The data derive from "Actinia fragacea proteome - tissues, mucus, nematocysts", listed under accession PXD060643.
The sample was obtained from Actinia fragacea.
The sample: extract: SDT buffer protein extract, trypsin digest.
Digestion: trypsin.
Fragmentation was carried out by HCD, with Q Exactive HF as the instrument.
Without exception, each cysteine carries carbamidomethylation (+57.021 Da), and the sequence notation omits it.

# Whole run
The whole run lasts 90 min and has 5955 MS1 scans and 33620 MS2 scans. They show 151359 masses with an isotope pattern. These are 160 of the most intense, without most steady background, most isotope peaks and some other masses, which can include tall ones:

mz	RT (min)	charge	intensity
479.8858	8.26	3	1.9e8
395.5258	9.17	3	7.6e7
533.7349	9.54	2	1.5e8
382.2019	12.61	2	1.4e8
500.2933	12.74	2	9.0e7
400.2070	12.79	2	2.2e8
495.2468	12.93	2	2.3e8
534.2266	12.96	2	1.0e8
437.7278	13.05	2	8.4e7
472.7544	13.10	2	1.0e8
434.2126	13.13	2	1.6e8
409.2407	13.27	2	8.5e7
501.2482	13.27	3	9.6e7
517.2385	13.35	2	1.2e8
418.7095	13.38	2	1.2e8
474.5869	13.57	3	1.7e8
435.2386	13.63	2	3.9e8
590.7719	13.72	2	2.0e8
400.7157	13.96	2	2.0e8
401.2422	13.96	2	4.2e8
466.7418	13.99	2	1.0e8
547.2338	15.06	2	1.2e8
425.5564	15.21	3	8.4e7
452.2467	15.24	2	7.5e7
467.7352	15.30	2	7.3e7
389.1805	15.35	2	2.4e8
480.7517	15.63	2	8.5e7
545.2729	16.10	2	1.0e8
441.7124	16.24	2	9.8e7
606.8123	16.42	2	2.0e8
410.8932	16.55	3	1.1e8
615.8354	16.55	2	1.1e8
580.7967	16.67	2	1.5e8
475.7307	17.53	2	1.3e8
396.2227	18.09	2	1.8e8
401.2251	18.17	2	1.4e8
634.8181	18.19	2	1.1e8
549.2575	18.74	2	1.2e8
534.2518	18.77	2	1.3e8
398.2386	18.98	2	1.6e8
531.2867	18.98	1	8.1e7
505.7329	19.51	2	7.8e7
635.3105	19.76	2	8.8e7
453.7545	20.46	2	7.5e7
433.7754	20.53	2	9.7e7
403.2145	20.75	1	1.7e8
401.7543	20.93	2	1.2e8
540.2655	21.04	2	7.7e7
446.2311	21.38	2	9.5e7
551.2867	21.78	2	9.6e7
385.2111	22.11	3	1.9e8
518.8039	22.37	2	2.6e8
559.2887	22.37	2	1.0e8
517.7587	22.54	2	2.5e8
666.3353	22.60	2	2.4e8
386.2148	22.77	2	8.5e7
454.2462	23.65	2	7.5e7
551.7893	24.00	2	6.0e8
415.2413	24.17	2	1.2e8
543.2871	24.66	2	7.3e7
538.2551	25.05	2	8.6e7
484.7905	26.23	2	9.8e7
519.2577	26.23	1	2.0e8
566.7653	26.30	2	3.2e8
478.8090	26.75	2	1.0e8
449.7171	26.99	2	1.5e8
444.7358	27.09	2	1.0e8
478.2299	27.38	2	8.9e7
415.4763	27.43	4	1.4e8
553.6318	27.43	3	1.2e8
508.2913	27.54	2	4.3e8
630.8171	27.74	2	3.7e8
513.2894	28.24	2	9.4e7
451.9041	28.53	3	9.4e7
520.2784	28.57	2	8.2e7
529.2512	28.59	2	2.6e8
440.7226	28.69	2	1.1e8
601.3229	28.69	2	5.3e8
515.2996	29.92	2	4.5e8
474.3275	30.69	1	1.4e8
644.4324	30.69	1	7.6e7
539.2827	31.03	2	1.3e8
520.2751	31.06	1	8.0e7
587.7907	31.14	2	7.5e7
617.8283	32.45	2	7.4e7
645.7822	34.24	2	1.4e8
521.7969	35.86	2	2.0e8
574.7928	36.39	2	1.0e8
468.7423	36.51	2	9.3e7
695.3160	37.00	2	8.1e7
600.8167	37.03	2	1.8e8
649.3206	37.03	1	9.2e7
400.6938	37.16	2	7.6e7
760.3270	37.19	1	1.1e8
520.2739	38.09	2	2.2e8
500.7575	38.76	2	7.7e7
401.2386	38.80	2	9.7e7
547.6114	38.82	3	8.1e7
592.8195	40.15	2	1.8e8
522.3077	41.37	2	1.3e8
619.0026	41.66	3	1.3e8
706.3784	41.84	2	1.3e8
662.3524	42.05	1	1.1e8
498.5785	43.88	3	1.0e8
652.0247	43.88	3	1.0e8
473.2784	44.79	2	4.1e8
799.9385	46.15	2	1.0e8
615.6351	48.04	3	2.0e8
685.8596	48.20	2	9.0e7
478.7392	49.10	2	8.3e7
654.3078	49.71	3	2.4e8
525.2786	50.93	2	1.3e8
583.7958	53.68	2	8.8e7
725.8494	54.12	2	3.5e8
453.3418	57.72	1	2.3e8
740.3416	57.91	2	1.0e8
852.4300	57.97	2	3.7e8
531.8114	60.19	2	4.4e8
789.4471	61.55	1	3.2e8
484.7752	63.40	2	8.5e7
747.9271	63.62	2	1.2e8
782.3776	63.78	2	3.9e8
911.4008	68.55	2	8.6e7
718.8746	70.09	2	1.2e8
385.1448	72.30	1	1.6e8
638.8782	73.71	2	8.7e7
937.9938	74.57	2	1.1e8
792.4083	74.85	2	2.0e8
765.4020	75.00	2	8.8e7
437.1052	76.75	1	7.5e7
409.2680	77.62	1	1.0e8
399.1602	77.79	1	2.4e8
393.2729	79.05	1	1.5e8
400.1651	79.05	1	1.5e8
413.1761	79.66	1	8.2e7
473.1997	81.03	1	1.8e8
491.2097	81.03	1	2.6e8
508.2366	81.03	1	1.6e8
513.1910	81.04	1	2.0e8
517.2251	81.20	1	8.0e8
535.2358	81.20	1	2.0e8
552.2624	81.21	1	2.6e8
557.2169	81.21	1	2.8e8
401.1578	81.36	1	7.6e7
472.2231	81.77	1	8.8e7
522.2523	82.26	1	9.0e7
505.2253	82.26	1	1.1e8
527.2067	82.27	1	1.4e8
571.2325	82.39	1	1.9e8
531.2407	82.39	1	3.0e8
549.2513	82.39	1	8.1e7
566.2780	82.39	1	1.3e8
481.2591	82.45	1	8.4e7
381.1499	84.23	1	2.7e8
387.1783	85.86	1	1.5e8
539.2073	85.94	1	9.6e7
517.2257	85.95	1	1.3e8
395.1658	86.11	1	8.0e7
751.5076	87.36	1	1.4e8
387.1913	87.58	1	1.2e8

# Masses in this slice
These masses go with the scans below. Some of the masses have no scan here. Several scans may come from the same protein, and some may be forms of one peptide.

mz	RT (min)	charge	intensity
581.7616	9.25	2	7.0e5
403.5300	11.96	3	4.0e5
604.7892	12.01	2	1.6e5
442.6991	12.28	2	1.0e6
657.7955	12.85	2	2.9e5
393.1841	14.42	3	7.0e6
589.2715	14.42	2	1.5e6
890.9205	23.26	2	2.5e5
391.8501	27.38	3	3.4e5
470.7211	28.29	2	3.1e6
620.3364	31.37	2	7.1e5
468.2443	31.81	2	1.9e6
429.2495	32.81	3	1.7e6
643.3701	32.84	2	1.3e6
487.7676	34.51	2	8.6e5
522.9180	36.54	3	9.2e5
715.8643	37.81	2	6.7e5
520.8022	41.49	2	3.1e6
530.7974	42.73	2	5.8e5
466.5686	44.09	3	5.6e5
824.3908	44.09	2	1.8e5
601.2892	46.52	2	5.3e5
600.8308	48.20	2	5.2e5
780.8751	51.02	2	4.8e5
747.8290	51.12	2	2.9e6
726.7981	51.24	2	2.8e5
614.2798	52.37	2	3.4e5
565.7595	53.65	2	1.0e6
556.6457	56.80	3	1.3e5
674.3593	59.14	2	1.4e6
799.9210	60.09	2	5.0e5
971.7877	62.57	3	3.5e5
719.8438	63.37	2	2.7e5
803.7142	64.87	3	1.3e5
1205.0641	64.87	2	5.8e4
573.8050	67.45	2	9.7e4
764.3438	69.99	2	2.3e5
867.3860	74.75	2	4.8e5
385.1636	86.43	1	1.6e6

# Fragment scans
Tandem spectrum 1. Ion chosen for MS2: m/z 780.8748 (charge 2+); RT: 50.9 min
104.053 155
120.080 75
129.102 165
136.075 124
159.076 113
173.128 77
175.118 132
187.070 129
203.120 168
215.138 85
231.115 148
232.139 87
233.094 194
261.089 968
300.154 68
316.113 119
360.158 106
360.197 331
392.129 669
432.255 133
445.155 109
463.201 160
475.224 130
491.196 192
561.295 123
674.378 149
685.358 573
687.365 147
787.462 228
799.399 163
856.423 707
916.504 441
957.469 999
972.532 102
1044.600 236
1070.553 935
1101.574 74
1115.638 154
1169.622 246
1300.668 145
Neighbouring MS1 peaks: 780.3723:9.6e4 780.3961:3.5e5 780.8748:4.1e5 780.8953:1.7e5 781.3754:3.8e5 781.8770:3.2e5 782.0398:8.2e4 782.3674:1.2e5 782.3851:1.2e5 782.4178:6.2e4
Possible peptides:
1. MEMVLTGNPIDANR | confident, 99%
Identified fragments:
m/z 104.053: M immonium
m/z 159.076: internal TG
m/z 175.118: y1
m/z 187.070: internal DA
m/z 203.120: internal MV-CO
m/z 215.138: internal LT
m/z 231.115: internal MV
m/z 233.094: a2
m/z 261.089: b2
m/z 300.154: internal IDA
m/z 360.158: internal EMV
m/z 360.197: y3
m/z 392.129: b3
m/z 463.201: a4
m/z 475.224: y4
m/z 491.196: b4
m/z 685.358: y6
m/z 799.399: y7
m/z 856.423: y8
m/z 957.469: y9
m/z 1070.553: y10
m/z 1169.622: y11
m/z 1300.668: y12

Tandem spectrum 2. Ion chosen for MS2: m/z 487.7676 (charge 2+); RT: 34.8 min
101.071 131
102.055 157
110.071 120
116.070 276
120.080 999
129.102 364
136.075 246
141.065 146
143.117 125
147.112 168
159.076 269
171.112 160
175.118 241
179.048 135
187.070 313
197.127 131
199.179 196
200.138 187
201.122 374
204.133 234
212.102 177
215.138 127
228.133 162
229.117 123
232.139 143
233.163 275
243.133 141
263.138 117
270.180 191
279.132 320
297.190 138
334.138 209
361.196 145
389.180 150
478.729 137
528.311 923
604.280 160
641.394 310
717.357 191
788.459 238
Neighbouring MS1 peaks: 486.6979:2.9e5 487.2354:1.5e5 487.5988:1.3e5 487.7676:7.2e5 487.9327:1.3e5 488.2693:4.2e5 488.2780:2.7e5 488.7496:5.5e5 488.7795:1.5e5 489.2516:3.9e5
Possible peptides:
1. GEFIGGPIGK | confident, 99%
Identified fragments:
m/z 102.055: E immonium
m/z 120.080: F immonium
m/z 129.102: y1-H2O
m/z 147.112: y1
m/z 159.076: a2
m/z 187.070: b2
m/z 204.133: y2
m/z 212.102: internal GGP
m/z 228.133: internal IGG
m/z 334.138: b3
m/z 528.311: y6
m/z 641.394: y7
m/z 788.459: y8

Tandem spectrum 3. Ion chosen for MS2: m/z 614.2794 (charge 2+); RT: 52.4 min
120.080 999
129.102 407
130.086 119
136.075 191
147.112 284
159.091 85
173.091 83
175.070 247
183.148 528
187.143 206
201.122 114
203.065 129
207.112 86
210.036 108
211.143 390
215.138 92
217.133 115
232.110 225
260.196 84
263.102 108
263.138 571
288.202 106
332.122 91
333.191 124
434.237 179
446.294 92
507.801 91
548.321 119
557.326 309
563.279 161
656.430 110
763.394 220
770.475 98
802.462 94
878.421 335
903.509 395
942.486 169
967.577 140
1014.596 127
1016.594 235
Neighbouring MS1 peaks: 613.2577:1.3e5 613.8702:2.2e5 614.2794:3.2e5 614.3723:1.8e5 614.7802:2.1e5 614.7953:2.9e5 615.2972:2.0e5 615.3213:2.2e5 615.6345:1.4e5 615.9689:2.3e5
Possible peptides:
1. DSFDSIETWK | confident, 99%
Identified fragments:
m/z 120.080: F immonium
m/z 129.102: y1-H2O
m/z 130.086: y1-NH3
m/z 147.112: y1
m/z 159.091: W immonium
m/z 175.070: a2
m/z 203.065: b2
m/z 332.122: b3-H2O
m/z 333.191: y2
m/z 434.237: y3
m/z 563.279: y4
m/z 763.394: y6
m/z 878.421: y7

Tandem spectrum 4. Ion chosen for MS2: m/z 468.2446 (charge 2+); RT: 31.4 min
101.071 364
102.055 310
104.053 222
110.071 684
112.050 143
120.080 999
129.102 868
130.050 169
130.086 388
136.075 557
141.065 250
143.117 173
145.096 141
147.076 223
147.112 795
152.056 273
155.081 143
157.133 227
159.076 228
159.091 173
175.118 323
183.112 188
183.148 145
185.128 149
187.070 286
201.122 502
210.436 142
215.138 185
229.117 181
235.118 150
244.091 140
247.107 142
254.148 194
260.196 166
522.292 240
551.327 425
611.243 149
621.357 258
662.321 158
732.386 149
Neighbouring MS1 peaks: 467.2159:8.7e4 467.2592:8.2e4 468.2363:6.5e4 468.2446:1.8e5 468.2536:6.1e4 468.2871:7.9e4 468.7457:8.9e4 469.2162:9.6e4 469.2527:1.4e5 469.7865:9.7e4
Possible peptides:
1. ADQVDFIK | confident, 99%
Identified fragments:
m/z 101.071: Q immonium
m/z 120.080: F immonium
m/z 129.102: y1-H2O
m/z 130.086: y1-NH3
m/z 147.112: y1
m/z 159.076: a2
m/z 187.070: b2
m/z 260.196: y2
m/z 522.292: y4
m/z 621.357: y5
m/z 732.386: y6-NH3

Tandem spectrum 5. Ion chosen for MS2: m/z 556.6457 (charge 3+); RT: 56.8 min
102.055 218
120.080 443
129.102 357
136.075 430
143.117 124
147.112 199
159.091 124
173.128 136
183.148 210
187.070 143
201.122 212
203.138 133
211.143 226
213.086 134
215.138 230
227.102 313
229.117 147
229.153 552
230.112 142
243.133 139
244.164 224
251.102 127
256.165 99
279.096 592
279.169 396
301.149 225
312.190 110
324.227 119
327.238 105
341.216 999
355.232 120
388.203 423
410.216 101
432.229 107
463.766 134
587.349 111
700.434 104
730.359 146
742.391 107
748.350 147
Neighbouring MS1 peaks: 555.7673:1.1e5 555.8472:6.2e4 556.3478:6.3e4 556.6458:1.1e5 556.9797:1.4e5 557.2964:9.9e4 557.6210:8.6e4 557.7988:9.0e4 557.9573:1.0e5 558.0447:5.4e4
Possible peptides:
1. EKLEELPQ[Deamidated]IFVPPK | leaning, 80%
Identified fragments:
m/z 102.055: a1
m/z 120.080: F immonium
m/z 129.102: y1-H2O
m/z 147.112: y1
m/z 244.164: y2
m/z 341.216: y3
m/z 463.766: y8^2+
m/z 587.349: y5
m/z 700.434: y6
m/z 742.391: b6

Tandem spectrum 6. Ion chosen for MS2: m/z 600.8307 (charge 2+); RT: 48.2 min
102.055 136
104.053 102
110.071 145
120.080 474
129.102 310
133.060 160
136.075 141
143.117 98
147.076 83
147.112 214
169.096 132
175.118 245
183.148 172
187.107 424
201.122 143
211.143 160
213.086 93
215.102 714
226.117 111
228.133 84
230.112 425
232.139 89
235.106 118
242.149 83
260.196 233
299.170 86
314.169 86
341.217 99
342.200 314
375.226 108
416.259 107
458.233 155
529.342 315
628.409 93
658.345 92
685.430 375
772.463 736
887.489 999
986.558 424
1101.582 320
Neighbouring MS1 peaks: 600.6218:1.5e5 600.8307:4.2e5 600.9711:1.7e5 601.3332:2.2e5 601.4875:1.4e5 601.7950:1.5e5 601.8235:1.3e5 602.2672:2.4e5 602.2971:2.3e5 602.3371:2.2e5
Possible peptides:
1. VDVDSGVLQLR | confident, 99%
Identified fragments:
m/z 175.118: y1
m/z 187.107: a2
m/z 215.102: b2
m/z 242.149: internal LQ
m/z 314.169: b3
m/z 341.217: internal VLQ
m/z 416.259: y3
m/z 529.342: y4
m/z 628.409: y5
m/z 685.430: y6
m/z 772.463: y7
m/z 887.489: y8
m/z 986.558: y9
m/z 1101.582: y10

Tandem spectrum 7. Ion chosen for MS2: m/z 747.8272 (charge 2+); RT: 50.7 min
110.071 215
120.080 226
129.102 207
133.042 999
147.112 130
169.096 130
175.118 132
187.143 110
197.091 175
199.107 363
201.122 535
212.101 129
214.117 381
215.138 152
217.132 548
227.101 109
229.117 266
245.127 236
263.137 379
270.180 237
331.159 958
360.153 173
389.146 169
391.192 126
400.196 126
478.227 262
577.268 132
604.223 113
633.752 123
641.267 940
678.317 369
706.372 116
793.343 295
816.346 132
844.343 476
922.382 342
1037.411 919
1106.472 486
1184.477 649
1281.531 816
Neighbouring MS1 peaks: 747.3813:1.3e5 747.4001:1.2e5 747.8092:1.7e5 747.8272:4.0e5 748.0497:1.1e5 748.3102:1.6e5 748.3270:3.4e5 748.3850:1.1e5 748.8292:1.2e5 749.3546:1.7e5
Possible peptides:
1. VNPFDEDTWSER | confident, 99%
Identified fragments:
m/z 120.080: F immonium
m/z 175.118: y1
m/z 197.091: b2-NH3
m/z 212.101: internal NP
m/z 214.117: b2
m/z 217.132: internal PF-CO
m/z 245.127: internal PF
m/z 360.153: internal PFD
m/z 391.192: y3
m/z 577.268: y4
m/z 604.223: internal PFDED
m/z 641.267: y10^2+
m/z 678.317: y5
m/z 793.343: y6
m/z 922.382: y7
m/z 1037.411: y8
m/z 1184.477: y9
m/z 1281.531: y10

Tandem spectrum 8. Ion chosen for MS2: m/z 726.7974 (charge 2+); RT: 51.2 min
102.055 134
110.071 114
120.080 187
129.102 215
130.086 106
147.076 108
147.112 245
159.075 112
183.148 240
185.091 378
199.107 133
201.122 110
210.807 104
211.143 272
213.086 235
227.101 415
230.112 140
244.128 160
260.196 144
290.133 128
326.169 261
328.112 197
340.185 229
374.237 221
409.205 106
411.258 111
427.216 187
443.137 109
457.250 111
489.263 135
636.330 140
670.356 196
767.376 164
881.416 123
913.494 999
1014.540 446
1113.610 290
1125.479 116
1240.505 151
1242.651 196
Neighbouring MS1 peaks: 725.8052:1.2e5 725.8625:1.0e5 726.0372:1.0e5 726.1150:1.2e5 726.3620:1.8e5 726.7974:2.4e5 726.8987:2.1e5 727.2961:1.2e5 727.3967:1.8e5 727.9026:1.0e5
Possible peptides:
1. DPDDENMFDNLK | confident, 99%
Identified fragments:
m/z 102.055: E immonium
m/z 120.080: F immonium
m/z 129.102: y1-H2O
m/z 130.086: y1-NH3
m/z 147.112: y1
m/z 185.091: a2
m/z 213.086: b2
m/z 260.196: y2
m/z 328.112: b3
m/z 374.237: y3
m/z 443.137: b4
m/z 489.263: y4
m/z 636.330: y5
m/z 767.376: y6
m/z 881.416: y7
m/z 1125.479: y9
m/z 1240.505: y10

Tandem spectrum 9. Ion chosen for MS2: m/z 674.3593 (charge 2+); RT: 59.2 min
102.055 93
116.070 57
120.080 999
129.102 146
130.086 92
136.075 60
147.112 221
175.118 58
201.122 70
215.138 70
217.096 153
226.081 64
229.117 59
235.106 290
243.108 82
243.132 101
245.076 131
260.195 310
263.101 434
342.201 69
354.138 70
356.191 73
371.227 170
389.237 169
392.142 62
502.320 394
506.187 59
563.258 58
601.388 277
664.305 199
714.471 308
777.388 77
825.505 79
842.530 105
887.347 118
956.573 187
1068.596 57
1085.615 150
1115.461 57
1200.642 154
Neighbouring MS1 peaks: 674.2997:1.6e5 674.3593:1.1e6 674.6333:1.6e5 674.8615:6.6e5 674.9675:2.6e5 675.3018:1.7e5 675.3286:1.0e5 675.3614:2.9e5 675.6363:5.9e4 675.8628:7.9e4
Possible peptides:
1. FDENQLVLELK | confident, 99%
Identified fragments:
m/z 102.055: E immonium
m/z 120.080: F immonium
m/z 129.102: y1-H2O
m/z 130.086: y1-NH3
m/z 147.112: y1
m/z 215.138: internal LE-CO
m/z 235.106: a2
m/z 243.108: internal NQ
m/z 243.132: internal LE
m/z 245.076: internal DE
m/z 260.195: y2
m/z 263.101: b2
m/z 342.201: internal VLE
m/z 356.191: internal NQL
m/z 371.227: y3-H2O
m/z 389.237: y3
m/z 392.142: b3
m/z 502.320: y4
m/z 506.187: b4
m/z 601.388: y5
m/z 714.471: y6
m/z 825.505: y7-NH3
m/z 842.530: y7
m/z 956.573: y8
m/z 1068.596: y9-NH3
m/z 1085.615: y9
m/z 1200.642: y10

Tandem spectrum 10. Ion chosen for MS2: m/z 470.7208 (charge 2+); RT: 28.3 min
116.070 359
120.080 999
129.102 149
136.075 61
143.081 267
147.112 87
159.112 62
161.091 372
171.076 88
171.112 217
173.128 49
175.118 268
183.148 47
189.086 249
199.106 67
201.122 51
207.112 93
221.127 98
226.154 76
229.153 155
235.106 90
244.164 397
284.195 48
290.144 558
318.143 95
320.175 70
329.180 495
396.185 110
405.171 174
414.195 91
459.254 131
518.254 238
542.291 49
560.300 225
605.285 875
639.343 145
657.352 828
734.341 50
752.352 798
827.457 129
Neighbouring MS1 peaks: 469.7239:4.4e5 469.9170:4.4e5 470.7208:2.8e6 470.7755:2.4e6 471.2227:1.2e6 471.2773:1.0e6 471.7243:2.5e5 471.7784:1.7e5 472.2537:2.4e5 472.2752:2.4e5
Possible peptides:
1. STFSLDDR | confident, 99%
Identified fragments:
m/z 120.080: F immonium
m/z 161.091: a2
m/z 171.076: b2-H2O
m/z 173.128: internal SL-CO
m/z 175.118: y1
m/z 189.086: b2
m/z 201.122: internal SL
m/z 207.112: internal FS-CO
m/z 235.106: internal FS
m/z 290.144: y2
m/z 318.143: b3-H2O
m/z 405.171: y3
m/z 518.254: y4
m/z 605.285: y5
m/z 734.341: y6-H2O
m/z 752.352: y6

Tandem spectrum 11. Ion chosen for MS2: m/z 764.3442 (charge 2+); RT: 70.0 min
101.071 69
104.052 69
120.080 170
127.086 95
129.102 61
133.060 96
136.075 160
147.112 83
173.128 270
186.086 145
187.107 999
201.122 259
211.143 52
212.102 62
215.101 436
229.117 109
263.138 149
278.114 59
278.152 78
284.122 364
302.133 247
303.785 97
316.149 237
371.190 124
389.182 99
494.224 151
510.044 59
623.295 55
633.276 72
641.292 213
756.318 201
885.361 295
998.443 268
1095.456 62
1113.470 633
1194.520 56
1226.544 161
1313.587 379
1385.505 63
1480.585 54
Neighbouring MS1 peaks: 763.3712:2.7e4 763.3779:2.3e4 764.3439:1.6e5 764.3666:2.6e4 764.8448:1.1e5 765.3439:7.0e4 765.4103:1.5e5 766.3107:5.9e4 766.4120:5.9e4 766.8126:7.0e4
Possible peptides:
1. DVSLDLEDFSEMK | confident, 99%
Identified fragments:
m/z 104.052: M immonium
m/z 120.080: F immonium
m/z 129.102: y1-H2O
m/z 147.112: y1
m/z 173.128: internal SL-CO
m/z 187.107: a2
m/z 201.122: internal SL
m/z 215.101: b2
m/z 229.117: internal LD
m/z 278.152: y2
m/z 284.122: b3-H2O
m/z 302.133: b3
m/z 316.149: internal SLD
m/z 389.182: y3-H2O
m/z 494.224: y4
m/z 641.292: y5
m/z 756.318: y6
m/z 885.361: y7
m/z 998.443: y8
m/z 1095.456: y9-H2O
m/z 1113.470: y9
m/z 1226.544: y10
m/z 1313.587: y11

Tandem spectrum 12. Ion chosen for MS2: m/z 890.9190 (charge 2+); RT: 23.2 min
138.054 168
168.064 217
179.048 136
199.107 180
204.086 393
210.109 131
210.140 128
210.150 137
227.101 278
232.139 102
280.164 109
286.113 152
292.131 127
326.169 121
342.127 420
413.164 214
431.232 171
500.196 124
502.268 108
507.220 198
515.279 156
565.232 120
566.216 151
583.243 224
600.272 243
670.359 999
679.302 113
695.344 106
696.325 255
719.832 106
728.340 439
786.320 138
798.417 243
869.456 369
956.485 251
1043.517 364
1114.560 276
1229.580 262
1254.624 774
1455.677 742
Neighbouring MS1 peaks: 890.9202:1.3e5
Possible peptides:
1. EPVPEDASSAQPAAAQGR | confident, 99%
Identified fragments:
m/z 199.107: a2
m/z 227.101: b2
m/z 232.139: y2
m/z 326.169: b3
m/z 342.127: internal PED
m/z 413.164: internal PEDA
m/z 431.232: y4
m/z 500.196: internal PEDAS
m/z 502.268: y5
m/z 670.359: y7
m/z 719.832: y15-NH3^2+
m/z 728.340: y15^2+
m/z 798.417: y8
m/z 869.456: y9
m/z 956.485: y10
m/z 1043.517: y11
m/z 1114.560: y12
m/z 1229.580: y13
m/z 1455.677: y15

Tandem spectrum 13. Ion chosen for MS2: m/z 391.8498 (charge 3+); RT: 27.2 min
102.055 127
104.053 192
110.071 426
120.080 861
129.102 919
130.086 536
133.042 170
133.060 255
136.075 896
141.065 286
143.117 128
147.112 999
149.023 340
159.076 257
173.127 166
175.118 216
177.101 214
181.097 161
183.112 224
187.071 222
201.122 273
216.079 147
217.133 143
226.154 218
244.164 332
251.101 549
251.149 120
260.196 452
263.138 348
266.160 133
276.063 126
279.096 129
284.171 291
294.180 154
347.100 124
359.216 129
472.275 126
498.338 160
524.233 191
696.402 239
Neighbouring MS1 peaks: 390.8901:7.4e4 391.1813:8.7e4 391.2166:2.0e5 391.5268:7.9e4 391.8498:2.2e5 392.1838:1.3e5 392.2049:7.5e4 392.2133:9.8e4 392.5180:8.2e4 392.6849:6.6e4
Possible peptides:
1. ADCMADIIHK | confident, 99%
Identified fragments:
m/z 104.053: M immonium
m/z 110.071: H immonium
m/z 129.102: y1-H2O
m/z 130.086: y1-NH3
m/z 133.042: C(cam) immonium
m/z 147.112: y1
m/z 159.076: a2
m/z 187.071: b2
m/z 266.160: y2-H2O
m/z 284.171: y2
m/z 347.100: b3
m/z 696.402: y6

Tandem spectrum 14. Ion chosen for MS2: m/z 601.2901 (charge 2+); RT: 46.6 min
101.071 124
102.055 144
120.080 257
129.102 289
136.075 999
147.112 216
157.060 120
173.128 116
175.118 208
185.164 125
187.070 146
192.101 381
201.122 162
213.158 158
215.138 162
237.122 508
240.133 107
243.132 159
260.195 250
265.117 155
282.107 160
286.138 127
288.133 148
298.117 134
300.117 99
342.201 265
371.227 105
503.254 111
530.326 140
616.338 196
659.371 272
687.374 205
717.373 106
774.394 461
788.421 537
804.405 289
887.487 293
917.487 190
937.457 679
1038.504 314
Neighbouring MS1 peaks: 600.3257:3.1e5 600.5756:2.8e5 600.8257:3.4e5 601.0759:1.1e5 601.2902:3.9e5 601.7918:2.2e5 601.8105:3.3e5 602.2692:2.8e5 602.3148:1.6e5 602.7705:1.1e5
Possible peptides:
1. YTYDELLER | confident, 99%
Identified fragments:
m/z 102.055: E immonium
m/z 136.075: Y immonium
m/z 175.118: y1
m/z 237.122: a2
m/z 265.117: b2
m/z 530.326: y4
m/z 659.371: y5
m/z 774.394: y6
m/z 937.457: y7
m/z 1038.504: y8

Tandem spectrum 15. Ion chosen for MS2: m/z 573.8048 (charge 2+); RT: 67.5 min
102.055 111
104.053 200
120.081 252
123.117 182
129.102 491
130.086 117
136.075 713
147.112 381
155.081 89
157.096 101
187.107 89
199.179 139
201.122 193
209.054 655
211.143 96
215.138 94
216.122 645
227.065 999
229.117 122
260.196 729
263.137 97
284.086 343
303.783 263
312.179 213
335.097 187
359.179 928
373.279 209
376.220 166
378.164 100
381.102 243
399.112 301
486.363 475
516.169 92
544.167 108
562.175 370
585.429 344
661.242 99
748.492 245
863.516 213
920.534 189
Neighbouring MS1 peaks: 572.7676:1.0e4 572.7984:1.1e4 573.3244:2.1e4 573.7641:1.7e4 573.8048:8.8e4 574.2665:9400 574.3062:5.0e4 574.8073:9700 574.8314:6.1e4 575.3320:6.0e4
Possible peptides:
1. EN[Ammonia-loss]GDYVLILK | leaning, 75%
Identified fragments:
m/z 102.055: a1
m/z 129.102: y1-H2O
m/z 130.086: y1-NH3
m/z 136.075: Y immonium
m/z 147.112: y1
m/z 209.054: b2-H2O
m/z 227.065: b2
m/z 260.196: y2
m/z 263.137: internal YV
m/z 284.086: b3
m/z 373.279: y3
m/z 376.220: internal YVL
m/z 378.164: internal DYV
m/z 381.102: b4-H2O
m/z 399.112: b4
m/z 486.363: y4
m/z 544.167: b5-H2O
m/z 562.175: b5
m/z 585.429: y5
m/z 661.242: b6
m/z 748.492: y6
m/z 863.516: y7
m/z 920.534: y8

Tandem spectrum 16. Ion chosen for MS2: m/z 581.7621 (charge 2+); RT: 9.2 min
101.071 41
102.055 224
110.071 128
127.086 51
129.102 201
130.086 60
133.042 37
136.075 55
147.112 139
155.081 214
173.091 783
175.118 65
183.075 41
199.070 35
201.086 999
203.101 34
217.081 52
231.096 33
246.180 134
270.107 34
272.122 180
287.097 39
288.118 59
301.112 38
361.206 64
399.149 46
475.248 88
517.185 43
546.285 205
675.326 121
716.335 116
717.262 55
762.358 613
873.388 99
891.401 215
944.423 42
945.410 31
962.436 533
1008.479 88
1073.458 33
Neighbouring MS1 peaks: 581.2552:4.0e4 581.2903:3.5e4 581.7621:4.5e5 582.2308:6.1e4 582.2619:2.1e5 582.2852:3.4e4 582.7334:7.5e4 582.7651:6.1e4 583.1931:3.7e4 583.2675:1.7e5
Possible peptides:
1. AEAESEANDVK | confident, 99%
Identified fragments:
m/z 102.055: E immonium
m/z 129.102: y1-H2O
m/z 130.086: y1-NH3
m/z 147.112: y1
m/z 173.091: a2
m/z 183.075: b2-H2O
m/z 199.070: internal ES-H2O
m/z 201.086: b2
m/z 217.081: internal ES
m/z 246.180: y2
m/z 270.107: internal AES-H2O
m/z 272.122: b3
m/z 288.118: internal AES
m/z 301.112: internal AND
m/z 361.206: y3
m/z 475.248: y4
m/z 546.285: y5
m/z 675.326: y6
m/z 762.358: y7
m/z 873.388: y8-H2O
m/z 891.401: y8
m/z 944.423: y9-H2O
m/z 945.410: y9-NH3
m/z 962.436: y9

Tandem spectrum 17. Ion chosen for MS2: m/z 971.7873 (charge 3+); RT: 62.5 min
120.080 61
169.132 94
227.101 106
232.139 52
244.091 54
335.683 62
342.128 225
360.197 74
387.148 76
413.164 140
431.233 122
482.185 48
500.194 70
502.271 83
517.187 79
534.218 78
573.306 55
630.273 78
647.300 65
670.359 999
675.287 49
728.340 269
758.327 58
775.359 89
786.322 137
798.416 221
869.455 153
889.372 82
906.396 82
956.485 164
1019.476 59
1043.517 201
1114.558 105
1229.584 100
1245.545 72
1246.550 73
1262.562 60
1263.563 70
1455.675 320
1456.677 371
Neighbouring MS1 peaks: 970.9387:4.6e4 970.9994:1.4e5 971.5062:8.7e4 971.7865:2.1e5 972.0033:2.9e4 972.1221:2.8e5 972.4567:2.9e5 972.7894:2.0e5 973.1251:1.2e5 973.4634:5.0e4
Relative to scan 12, this peptide measures about 1132.52 Da heavier. The peaks in common include that scan's y8, y9, y10, y11, y12, y13, y15 and y15^2+.
Possible peptides:
1. QEEFIQMLNEPVPEDASSAQPAAAQGR | confident, 99%
Identified fragments:
m/z 120.080: F immonium
m/z 227.101: internal EP
m/z 232.139: y2
m/z 244.091: internal NE
m/z 335.683: y7^2+
m/z 342.128: internal PED
m/z 360.197: y3
m/z 387.148: b3
m/z 413.164: internal PEDA
m/z 431.233: y4
m/z 500.194: internal PEDAS
m/z 502.271: y5
m/z 517.187: b4-NH3
m/z 534.218: b4
m/z 573.306: y6
m/z 630.273: b5-NH3
m/z 647.300: b5
m/z 670.359: y7
m/z 728.340: y15^2+
m/z 758.327: b6-NH3
m/z 775.359: b6
m/z 798.416: y8
m/z 869.455: y9
m/z 889.372: b7-NH3
m/z 906.396: b7
m/z 956.485: y10
m/z 1019.476: b8
m/z 1043.517: y11
m/z 1114.558: y12
m/z 1229.584: y13
m/z 1245.545: b10-NH3
m/z 1246.550: b10-NH3 13C
m/z 1262.562: b10
m/z 1263.563: b10 13C
m/z 1455.675: y15
m/z 1456.677: y15 13C

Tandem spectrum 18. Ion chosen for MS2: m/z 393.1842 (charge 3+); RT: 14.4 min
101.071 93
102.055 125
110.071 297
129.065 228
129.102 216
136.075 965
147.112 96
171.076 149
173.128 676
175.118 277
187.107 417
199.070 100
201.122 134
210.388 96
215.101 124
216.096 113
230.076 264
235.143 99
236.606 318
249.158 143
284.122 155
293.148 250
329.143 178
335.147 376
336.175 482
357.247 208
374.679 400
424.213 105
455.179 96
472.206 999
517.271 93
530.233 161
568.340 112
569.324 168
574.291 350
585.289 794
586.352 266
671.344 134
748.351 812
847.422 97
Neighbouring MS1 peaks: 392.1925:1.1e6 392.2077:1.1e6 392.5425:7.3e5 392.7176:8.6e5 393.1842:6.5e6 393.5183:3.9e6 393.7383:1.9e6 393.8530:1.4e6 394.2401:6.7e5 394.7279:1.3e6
Possible peptides:
1. TNDVYLHCR | confident, 99%
Identified fragments:
m/z 110.071: H immonium
m/z 136.075: Y immonium
m/z 175.118: y1
m/z 187.107: internal DV-CO
m/z 199.070: b2-NH3
m/z 215.101: internal DV
m/z 216.096: b2
m/z 230.076: internal ND
m/z 236.606: y3^2+
m/z 293.148: y4^2+
m/z 329.143: internal NDV
m/z 335.147: y2
m/z 374.679: y5^2+
m/z 424.213: y6^2+
m/z 455.179: y3-NH3
m/z 472.206: y3
m/z 530.233: y8-NH3^2+
m/z 585.289: y4
m/z 748.351: y5
m/z 847.422: y6

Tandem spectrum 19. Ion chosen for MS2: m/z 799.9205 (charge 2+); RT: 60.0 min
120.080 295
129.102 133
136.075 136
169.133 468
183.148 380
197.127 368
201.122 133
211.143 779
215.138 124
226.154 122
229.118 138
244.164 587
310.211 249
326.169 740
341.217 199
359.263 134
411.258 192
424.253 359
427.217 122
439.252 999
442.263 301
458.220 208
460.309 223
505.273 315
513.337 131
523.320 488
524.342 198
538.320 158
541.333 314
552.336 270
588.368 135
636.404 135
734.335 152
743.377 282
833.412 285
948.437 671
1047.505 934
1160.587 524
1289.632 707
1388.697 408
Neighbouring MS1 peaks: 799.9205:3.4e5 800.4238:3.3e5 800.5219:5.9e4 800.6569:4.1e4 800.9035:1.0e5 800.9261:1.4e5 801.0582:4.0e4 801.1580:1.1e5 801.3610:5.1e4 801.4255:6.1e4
Possible peptides:
1. LPVEIVDVNDNFPK | confident, 99%
Identified fragments:
m/z 120.080: F immonium
m/z 129.102: y1-H2O
m/z 169.133: internal PV-CO
m/z 183.148: a2
m/z 197.127: internal PV
m/z 201.122: internal VE-CO
m/z 211.143: b2
m/z 226.154: y2-H2O
m/z 229.118: internal VE
m/z 244.164: y2
m/z 310.211: b3
m/z 326.169: internal PVE
m/z 411.258: a4
m/z 439.252: b4
m/z 505.273: y4
m/z 524.342: a5
m/z 538.320: internal PVEIV
m/z 552.336: b5
m/z 743.377: y13^2+
m/z 833.412: y7
m/z 948.437: y8
m/z 1047.505: y9
m/z 1160.587: y10
m/z 1289.632: y11
m/z 1388.697: y12

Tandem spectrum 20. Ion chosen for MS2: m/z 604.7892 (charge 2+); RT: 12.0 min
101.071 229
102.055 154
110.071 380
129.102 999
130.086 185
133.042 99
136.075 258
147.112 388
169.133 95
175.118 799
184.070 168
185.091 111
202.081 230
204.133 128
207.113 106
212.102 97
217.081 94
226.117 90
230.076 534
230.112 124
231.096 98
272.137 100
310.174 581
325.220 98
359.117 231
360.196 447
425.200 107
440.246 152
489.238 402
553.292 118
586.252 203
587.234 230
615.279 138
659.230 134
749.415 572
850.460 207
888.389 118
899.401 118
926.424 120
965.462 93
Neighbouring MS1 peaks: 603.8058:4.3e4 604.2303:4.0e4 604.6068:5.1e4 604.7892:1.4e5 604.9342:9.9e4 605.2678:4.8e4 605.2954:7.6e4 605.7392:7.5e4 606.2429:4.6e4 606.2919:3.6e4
Possible peptides:
1. NDETPVKDYK | confident, 99%
Identified fragments:
m/z 102.055: E immonium
m/z 129.102: y1-H2O
m/z 130.086: y1-NH3
m/z 136.075: Y immonium
m/z 147.112: y1
m/z 202.081: a2
m/z 230.076: b2
m/z 310.174: y2
m/z 325.220: internal PVK
m/z 359.117: b3
m/z 425.200: y3
m/z 440.246: internal PVKD
m/z 553.292: y4
m/z 749.415: y6
m/z 850.460: y7
m/z 899.401: b8

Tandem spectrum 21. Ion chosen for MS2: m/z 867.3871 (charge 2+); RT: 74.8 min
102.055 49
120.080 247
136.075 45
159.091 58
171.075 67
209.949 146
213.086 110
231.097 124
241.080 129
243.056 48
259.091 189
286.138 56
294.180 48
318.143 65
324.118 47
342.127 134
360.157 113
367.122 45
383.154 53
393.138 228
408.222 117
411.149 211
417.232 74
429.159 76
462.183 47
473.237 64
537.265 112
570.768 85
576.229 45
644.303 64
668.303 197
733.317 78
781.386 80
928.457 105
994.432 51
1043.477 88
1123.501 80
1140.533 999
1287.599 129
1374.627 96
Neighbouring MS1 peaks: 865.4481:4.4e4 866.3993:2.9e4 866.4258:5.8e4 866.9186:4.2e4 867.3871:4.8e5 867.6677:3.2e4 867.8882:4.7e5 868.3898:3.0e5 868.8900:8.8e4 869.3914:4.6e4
Possible peptides:
1. EETSFPDFIMENFK | confident, 99%
Identified fragments:
m/z 102.055: a1
m/z 120.080: F immonium
m/z 213.086: internal PD
m/z 231.097: a2
m/z 241.080: b2-H2O
m/z 259.091: b2
m/z 294.180: y2
m/z 342.127: b3-H2O
m/z 408.222: y3
m/z 429.159: b4-H2O
m/z 473.237: internal PDFI
m/z 537.265: y4
m/z 570.768: y9^2+
m/z 576.229: b5-H2O
m/z 644.303: y10^2+
m/z 668.303: y5
m/z 733.317: internal PDFIME
m/z 781.386: y6
m/z 928.457: y7
m/z 1043.477: y8
m/z 1123.501: y9-NH3
m/z 1140.533: y9
m/z 1287.599: y10
m/z 1374.627: y11

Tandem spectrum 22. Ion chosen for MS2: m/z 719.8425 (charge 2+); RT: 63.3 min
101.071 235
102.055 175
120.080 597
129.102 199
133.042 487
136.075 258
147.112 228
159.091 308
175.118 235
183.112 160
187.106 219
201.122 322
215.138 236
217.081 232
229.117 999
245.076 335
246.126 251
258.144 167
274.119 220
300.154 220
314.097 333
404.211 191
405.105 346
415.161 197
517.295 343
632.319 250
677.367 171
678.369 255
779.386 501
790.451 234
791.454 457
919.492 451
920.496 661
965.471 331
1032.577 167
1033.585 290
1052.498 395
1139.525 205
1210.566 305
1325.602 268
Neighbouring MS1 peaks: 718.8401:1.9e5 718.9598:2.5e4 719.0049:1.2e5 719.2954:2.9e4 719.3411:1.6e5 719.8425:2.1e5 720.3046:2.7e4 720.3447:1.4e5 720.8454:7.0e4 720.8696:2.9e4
Possible peptides:
1. IDASSWFDLQEK | confident, 99%
Identified fragments:
m/z 101.071: Q immonium
m/z 102.055: E immonium
m/z 120.080: F immonium
m/z 129.102: y1-H2O
m/z 147.112: y1
m/z 159.091: W immonium
m/z 201.122: a2
m/z 229.117: b2
m/z 258.144: y2-H2O
m/z 274.119: internal SW
m/z 300.154: b3
m/z 404.211: y3
m/z 517.295: y4
m/z 632.319: y5
m/z 779.386: y6
m/z 965.471: y7
m/z 1052.498: y8
m/z 1139.525: y9
m/z 1210.566: y10
m/z 1325.602: y11

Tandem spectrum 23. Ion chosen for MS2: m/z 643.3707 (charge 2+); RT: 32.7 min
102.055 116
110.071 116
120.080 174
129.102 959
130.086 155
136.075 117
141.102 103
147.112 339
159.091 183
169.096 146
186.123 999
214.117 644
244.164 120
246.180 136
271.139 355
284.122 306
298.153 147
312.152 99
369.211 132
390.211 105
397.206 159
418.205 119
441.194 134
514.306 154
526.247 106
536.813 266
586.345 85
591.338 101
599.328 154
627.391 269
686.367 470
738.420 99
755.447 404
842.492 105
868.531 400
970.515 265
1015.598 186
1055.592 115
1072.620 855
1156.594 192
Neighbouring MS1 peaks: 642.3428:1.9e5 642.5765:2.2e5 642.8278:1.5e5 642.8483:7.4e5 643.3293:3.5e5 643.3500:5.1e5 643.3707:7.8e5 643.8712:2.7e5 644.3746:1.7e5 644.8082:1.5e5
Possible peptides:
1. NVGFIQLNRPK | confident, 99%
Identified fragments:
m/z 120.080: F immonium
m/z 129.102: y1-H2O
m/z 130.086: y1-NH3
m/z 147.112: y1
m/z 186.123: a2
m/z 214.117: b2
m/z 244.164: y2
m/z 271.139: b3
m/z 390.211: a4
m/z 418.205: b4
m/z 514.306: y4
m/z 536.813: y9^2+
m/z 586.345: y10^2+
m/z 627.391: y5
m/z 738.420: y6-NH3
m/z 755.447: y6
m/z 868.531: y7
m/z 1015.598: y8
m/z 1055.592: y9-NH3
m/z 1072.620: y9
Likely interfering peptide: KWGNIPVDEVK (2+, m/z 642.85): y2 246.180, b5 599.328, y6 686.367, y9 970.515, y10 1156.594

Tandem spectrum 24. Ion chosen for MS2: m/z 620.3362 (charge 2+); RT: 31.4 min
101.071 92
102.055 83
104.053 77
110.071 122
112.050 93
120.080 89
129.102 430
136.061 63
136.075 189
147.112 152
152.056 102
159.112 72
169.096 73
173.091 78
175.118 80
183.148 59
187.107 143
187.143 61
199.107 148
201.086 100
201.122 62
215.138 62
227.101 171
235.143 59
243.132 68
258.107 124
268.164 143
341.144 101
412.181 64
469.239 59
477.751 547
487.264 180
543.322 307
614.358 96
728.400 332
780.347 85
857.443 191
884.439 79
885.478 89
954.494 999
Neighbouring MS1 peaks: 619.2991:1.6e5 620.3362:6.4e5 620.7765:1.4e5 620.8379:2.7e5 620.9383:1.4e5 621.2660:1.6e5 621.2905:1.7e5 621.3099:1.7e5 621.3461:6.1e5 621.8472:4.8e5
Possible peptides:
1. VSVPENAPLGTR | confident, 99%
Identified fragments:
m/z 102.055: E immonium
m/z 159.112: a2
m/z 169.096: b2-H2O
m/z 175.118: y1
m/z 187.107: b2
m/z 199.107: internal PE-CO
m/z 227.101: internal PE
m/z 268.164: b3-H2O
m/z 341.144: internal PEN
m/z 412.181: internal PENA
m/z 469.239: y9-NH3^2+
m/z 477.751: y9^2+
m/z 543.322: y5
m/z 614.358: y6
m/z 728.400: y7
m/z 857.443: y8
m/z 954.494: y9

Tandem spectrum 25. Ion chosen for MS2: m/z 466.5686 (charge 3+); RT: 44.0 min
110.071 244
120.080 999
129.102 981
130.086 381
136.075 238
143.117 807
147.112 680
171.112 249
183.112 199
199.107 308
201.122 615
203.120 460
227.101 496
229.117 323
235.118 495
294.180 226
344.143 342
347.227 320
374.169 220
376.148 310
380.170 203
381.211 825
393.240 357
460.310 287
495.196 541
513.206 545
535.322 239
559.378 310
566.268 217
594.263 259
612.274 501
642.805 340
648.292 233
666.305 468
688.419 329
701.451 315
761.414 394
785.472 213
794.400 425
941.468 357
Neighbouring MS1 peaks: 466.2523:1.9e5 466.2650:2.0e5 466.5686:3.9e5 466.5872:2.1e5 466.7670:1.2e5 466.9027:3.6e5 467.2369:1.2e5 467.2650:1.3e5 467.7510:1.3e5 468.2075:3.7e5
Possible peptides:
1. LDDLFKEDQFK | confident, 99%
Identified fragments:
m/z 120.080: F immonium
m/z 129.102: y1-H2O
m/z 130.086: y1-NH3
m/z 147.112: y1
m/z 201.122: a2
m/z 229.117: b2
m/z 294.180: y2
m/z 344.143: b3
m/z 642.805: y10^2+
m/z 648.292: y5-H2O
m/z 666.305: y5
m/z 794.400: y6
m/z 941.468: y7

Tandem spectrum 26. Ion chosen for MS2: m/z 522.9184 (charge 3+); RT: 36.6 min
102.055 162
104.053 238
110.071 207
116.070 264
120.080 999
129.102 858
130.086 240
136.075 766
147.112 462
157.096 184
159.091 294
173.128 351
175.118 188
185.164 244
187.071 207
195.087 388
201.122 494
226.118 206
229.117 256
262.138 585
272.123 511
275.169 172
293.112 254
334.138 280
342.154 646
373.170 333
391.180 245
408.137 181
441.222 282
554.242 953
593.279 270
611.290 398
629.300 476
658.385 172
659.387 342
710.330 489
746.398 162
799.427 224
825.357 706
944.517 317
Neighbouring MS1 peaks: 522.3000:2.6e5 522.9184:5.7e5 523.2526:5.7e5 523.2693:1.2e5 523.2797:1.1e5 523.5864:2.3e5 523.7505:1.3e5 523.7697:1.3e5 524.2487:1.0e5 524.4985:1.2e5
Possible peptides:
1. GHFVTSIDGVYEDK | confident, 99%
Identified fragments:
m/z 102.055: E immonium
m/z 110.071: H immonium
m/z 120.080: F immonium
m/z 129.102: y1-H2O
m/z 130.086: y1-NH3
m/z 136.075: Y immonium
m/z 147.112: y1
m/z 157.096: internal GV
m/z 173.128: internal VT-CO
m/z 195.087: b2
m/z 201.122: internal VT
m/z 229.117: internal ID
m/z 262.138: y2
m/z 272.123: internal DGV
m/z 293.112: internal YE
m/z 342.154: b3
m/z 373.170: y3-H2O
m/z 391.180: y3
m/z 408.137: internal YED
m/z 441.222: b4
m/z 554.242: y4
m/z 611.290: b6-H2O
m/z 629.300: b6
m/z 710.330: y6
m/z 825.357: y7

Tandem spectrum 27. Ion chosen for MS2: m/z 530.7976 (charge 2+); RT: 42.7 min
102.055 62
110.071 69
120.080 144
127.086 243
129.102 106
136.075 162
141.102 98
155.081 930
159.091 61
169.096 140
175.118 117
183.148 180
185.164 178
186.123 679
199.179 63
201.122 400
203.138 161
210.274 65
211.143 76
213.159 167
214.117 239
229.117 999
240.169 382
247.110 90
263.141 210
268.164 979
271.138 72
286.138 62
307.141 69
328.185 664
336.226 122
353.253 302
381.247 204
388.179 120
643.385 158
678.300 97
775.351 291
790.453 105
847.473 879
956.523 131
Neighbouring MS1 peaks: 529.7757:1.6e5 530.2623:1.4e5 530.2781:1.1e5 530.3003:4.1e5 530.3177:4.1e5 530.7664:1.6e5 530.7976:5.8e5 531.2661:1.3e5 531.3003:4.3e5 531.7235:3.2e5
Compared with scan 23, the neutral mass is about 225.15 Da lighter. Recurring here: that scan's b2 and b3. Moved by the same mass: that scan's y7 to 643.385 (y5 here), y8 to 790.453 (y6 here), y9 to 847.473 (y7 here).
Possible peptides:
1. NVGFIQLNR | confident, 98%
Identified fragments:
m/z 120.080: F immonium
m/z 175.118: y1
m/z 186.123: a2
m/z 214.117: b2
m/z 271.138: b3
m/z 643.385: y5
m/z 790.453: y6
m/z 847.473: y7

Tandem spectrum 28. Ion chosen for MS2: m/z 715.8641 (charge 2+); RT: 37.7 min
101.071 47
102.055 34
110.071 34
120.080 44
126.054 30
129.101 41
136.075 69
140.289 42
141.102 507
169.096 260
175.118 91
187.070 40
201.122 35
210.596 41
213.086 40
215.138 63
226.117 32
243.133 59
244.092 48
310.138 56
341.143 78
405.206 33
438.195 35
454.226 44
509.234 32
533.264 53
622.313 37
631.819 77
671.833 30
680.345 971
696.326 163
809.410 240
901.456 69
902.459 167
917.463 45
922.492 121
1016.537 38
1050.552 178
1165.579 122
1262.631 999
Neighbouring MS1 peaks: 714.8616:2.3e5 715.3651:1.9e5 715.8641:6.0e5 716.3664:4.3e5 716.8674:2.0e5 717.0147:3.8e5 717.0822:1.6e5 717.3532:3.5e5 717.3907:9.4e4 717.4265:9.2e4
Possible peptides:
1. APPDQILYQTER | confident, 99%
Identified fragments:
m/z 101.071: Q immonium
m/z 102.055: E immonium
m/z 136.075: Y immonium
m/z 141.102: a2
m/z 169.096: b2
m/z 175.118: y1
m/z 213.086: internal PD
m/z 244.092: internal DQ
m/z 310.138: internal PPD
m/z 341.143: internal PDQ
m/z 405.206: y3
m/z 438.195: internal PPDQ
m/z 454.226: internal PDQI
m/z 509.234: b5
m/z 533.264: y4
m/z 622.313: b6
m/z 631.819: y10^2+
m/z 671.833: y11-NH3^2+
m/z 680.345: y11^2+
m/z 696.326: y5
m/z 809.410: y6
m/z 922.492: y7
m/z 1050.552: y8
m/z 1165.579: y9
m/z 1262.631: y10

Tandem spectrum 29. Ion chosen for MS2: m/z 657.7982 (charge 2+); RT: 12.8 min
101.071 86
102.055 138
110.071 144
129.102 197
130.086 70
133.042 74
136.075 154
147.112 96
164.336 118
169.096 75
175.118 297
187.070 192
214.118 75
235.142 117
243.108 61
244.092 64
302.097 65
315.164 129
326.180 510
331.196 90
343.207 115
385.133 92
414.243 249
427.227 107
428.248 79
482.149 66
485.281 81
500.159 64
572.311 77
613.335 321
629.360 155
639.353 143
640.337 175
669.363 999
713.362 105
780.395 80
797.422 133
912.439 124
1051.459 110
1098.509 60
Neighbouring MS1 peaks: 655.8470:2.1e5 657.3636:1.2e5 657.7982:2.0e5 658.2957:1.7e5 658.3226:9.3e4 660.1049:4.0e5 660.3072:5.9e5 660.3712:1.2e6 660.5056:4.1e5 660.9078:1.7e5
Possible peptides:
1. ESGEDQPSAPAAR | confident, 99%
Identified fragments:
m/z 101.071: Q immonium
m/z 102.055: a1
m/z 169.096: internal AP
m/z 175.118: y1
m/z 187.070: internal GE
m/z 244.092: internal DQ
m/z 302.097: internal GED
m/z 326.180: y7-H2O^2+
m/z 385.133: b4-H2O
m/z 414.243: y4
m/z 485.281: y5
m/z 500.159: b5-H2O
m/z 572.311: y6
m/z 669.363: y7
m/z 780.395: y8-NH3
m/z 797.422: y8
m/z 912.439: y9
m/z 1098.509: y11

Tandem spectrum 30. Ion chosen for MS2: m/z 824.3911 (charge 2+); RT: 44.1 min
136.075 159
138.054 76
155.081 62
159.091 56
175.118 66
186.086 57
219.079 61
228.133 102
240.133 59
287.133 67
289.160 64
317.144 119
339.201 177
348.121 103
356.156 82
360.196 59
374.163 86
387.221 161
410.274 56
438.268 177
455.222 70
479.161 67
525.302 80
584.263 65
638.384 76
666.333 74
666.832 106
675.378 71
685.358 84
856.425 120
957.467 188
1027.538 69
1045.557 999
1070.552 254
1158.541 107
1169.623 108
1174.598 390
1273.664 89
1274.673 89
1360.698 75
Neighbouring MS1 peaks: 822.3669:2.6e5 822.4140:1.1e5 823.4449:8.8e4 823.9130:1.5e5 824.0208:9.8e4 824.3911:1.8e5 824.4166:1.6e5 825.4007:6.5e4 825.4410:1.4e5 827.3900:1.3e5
Compared with scan 1, the neutral mass is about 87.03 Da heavier. Recurring here: that scan's y1, y3, y6, y8, y9, y10 and y11. Moved by the same mass: scan 1's b2 to 348.121 (b3 here), b3 to 479.161 (b4 here).
Possible peptides:
1. AM[Oxidation]EMVLTGNPIDANR | confident, 98%
Identified fragments:
m/z 155.081: b2-CH4SO
m/z 175.118: y1
m/z 219.079: b2
m/z 289.160: y2
m/z 348.121: b3
m/z 360.196: y3
m/z 479.161: b4
m/z 685.358: y6
m/z 856.425: y8
m/z 957.467: y9
m/z 1070.552: y10
m/z 1169.623: y11

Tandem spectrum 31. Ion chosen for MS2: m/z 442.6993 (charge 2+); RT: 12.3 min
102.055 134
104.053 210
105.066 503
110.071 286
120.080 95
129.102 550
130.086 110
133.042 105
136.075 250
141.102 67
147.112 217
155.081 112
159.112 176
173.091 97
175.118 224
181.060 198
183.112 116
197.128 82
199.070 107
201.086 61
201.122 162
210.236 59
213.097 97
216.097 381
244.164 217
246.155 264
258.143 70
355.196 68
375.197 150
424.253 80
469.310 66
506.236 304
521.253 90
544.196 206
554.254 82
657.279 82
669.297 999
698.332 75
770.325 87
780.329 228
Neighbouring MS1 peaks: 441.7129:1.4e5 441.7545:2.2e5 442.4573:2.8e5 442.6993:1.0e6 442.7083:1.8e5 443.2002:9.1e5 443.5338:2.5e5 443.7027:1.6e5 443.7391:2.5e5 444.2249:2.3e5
Possible peptides:
1. SQYMEAR | confident, 99%
Identified fragments:
m/z 102.055: E immonium
m/z 104.053: M immonium
m/z 136.075: Y immonium
m/z 173.091: internal EA-CO
m/z 175.118: y1
m/z 199.070: b2-NH3
m/z 201.086: internal EA
m/z 216.097: b2
m/z 246.155: y2
m/z 375.197: y3
m/z 506.236: y4
m/z 669.297: y5
m/z 780.329: y6-NH3

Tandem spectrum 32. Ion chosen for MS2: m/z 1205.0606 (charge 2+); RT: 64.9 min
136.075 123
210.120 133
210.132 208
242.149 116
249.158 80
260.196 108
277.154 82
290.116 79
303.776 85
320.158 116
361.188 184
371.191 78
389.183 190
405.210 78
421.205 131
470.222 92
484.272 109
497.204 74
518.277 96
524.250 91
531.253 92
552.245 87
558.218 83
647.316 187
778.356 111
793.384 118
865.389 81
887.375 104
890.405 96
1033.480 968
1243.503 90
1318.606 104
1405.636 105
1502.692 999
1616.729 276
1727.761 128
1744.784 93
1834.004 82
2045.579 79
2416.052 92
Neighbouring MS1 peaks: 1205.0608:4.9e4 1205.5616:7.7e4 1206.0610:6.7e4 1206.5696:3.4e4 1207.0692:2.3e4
Possible peptides:
1. MTGVYLQNPSLGDPASMEEELK | confident, 99%
Identified fragments:
m/z 136.075: Y immonium
m/z 242.149: internal LQ
m/z 249.158: internal YL-CO
m/z 260.196: y2
m/z 277.154: internal YL
m/z 290.116: b3
m/z 320.158: internal GVY
m/z 361.188: a4
m/z 389.183: b4
m/z 405.210: internal YLQ
m/z 421.205: internal TGVY
m/z 470.222: internal PSLGD
m/z 518.277: y4
m/z 524.250: a5
m/z 552.245: b5
m/z 647.316: y5
m/z 778.356: y6
m/z 793.384: b7
m/z 865.389: y7
m/z 890.405: b8-NH3
m/z 1033.480: y9
m/z 1318.606: y12
m/z 1405.636: y13
m/z 1502.692: y14
m/z 1616.729: y15
m/z 1727.761: y16-NH3
m/z 1744.784: y16

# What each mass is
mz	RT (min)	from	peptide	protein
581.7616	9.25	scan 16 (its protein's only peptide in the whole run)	AEAESEANDVK	Putative E3 ubiquitin-protein ligase UBR7 (A0A6P8IWM6) (rests on one peptide)
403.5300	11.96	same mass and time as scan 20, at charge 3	NDETPVKDYK	UV excision repair protein RAD23 (A0A6P8I2V1)
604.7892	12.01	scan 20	NDETPVKDYK	UV excision repair protein RAD23 (A0A6P8I2V1)
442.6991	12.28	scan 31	SQYMEAR	ZP domain-containing protein-like (A0A6P8H8V9)
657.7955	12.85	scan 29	ESGEDQPSAPAAR	UV excision repair protein RAD23 (A0A6P8I2V1)
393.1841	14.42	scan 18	TNDVYLHCR	ZP domain-containing protein-like (A0A6P8H8V9)
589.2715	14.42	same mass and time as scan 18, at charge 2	TNDVYLHCR	ZP domain-containing protein-like (A0A6P8H8V9)
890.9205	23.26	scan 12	EPVPEDASSAQPAAAQGR	UV excision repair protein RAD23 (A0A6P8I2V1)
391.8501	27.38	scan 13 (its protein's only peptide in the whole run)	ADCMADIIHK	Uncharacterized protein LOC116288602 (A0A6P8HF94) (rests on one peptide)
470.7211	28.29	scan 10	STFSLDDR	Enoyl-CoA hydratase, mitochondrial (A0A6P8IBE5)
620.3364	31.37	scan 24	VSVPENAPLGTR	Protocadherin-like protein (A0A6P8J133)
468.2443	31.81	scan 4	ADQVDFIK	Uncharacterized protein LOC116306318 (A0A6P8IYG6)
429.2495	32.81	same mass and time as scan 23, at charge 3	NVGFIQLNRPK	Enoyl-CoA hydratase, mitochondrial (A0A6P8IBE5)
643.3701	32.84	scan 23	NVGFIQLNRPK	Enoyl-CoA hydratase, mitochondrial (A0A6P8IBE5)
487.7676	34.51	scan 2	GEFIGGPIGK	Protocadherin-like protein (A0A6P8J133)
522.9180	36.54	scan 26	GHFVTSIDGVYEDK	Uncharacterized protein LOC116294071 isoform X2 (A0A6P8HQS9)
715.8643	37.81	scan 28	APPDQILYQTER	Malectin-A-like (A0A6P8HDU1)
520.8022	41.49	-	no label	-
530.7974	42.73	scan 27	NVGFIQLNR	Enoyl-CoA hydratase, mitochondrial (A0A6P8IBE5)
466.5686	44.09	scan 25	LDDLFKEDQFK	procollagen-proline 3-dioxygenase (A0A6P8J5V7)
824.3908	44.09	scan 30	AM[Oxidation]EMVLTGNPIDANR	Enoyl-CoA hydratase, mitochondrial (A0A6P8IBE5)
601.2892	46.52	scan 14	YTYDELLER	Eukaryotic translation initiation factor 2 subunit 2 (A0A6P8IKC1)
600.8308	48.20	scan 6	VDVDSGVLQLR	Protocadherin-like protein (A0A6P8J133)
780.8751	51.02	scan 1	MEMVLTGNPIDANR	Enoyl-CoA hydratase, mitochondrial (A0A6P8IBE5)
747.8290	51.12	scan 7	VNPFDEDTWSER	a variant or close relative of Uncharacterized protein LOC116306318 (A0A6P8IYG6)
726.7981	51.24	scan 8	DPDDENMFDNLK	procollagen-proline 3-dioxygenase (A0A6P8J5V7)
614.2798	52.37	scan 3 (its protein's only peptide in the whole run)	DSFDSIETWK	Ras-related protein Rab-23 (A0A6P8HV02) (rests on one peptide)
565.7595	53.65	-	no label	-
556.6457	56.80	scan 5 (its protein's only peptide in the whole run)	EKLEELPQ[Deamidated]IFVPPK (uncertain)	Dynactin subunit 1-like (A0A6P8IKZ8), if the peptide is right (rests on one peptide)
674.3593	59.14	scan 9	FDENQLVLELK	UV excision repair protein RAD23 (A0A6P8I2V1)
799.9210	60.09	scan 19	LPVEIVDVNDNFPK	Protocadherin-like protein (A0A6P8J133)
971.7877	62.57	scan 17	QEEFIQMLNEPVPEDASSAQPAAAQGR	UV excision repair protein RAD23 (A0A6P8I2V1)
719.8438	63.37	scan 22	IDASSWFDLQEK	Uncharacterized protein LOC116306318 (A0A6P8IYG6)
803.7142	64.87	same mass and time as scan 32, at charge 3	MTGVYLQNPSLGDPASMEEELK	Cdc42-interacting protein 4 homolog (A0A6P8IB18)
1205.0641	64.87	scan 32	MTGVYLQNPSLGDPASMEEELK	Cdc42-interacting protein 4 homolog (A0A6P8IB18)
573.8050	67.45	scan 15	EN[Ammonia-loss]GDYVLILK (uncertain)	Malectin-A-like (A0A6P8HDU1), if the peptide is right
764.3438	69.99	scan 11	DVSLDLEDFSEMK	Eukaryotic translation initiation factor 2 subunit 2 (A0A6P8IKC1)
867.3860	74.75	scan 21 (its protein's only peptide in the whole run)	EETSFPDFIMENFK	RNA helicase (A0A6P8H4Y0) (rests on one peptide)
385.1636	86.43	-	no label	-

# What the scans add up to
- Scans 1, 10, 23, 27 and 30: 5 peptides of Enoyl-CoA hydratase, mitochondrial (LOC116298439, A0A6P8IBE5, Actinia tenebrosa). These scans cover residues 50-60, 192-206 and 269-276 of its 294 residues.
- Scans 2, 6, 19 and 24: 4 peptides of Protocadherin-like protein (LOC116305706, A0A6P8J133, Actinia tenebrosa). These scans cover residues 2161-2171, 2314-2327, 2652-2663 and 3309-3318 of its 4473 residues.
- Scans 4, 7 and 22: 3 peptides of Uncharacterized protein LOC116306318 (LOC116306318, A0A6P8IYG6, Actinia tenebrosa) or of its close relatives.
- Scans 8 and 25: 2 peptides of procollagen-proline 3-dioxygenase (LOC116308765, A0A6P8J5V7, Actinia tenebrosa). These scans cover residues 318-329 and 428-438 of its 716 residues.
- Scans 9, 12, 17, 20 and 29: 5 peptides of UV excision repair protein RAD23 (LOC116298505, A0A6P8I2V1, Actinia tenebrosa). These scans cover residues 17-27, 54-63, 228-240 and 296-322 of its 397 residues.
- Scans 11 and 14: 2 peptides of Eukaryotic translation initiation factor 2 subunit 2 (LOC116302125, A0A6P8IKC1, Actinia tenebrosa). These scans cover residues 53-65 and 164-172 of its 323 residues.
- Scans 18 and 31: 2 peptides of ZP domain-containing protein-like (LOC116286477, A0A6P8H8V9, Actinia tenebrosa). These scans cover residues 55-61 and 275-283 of its 392 residues.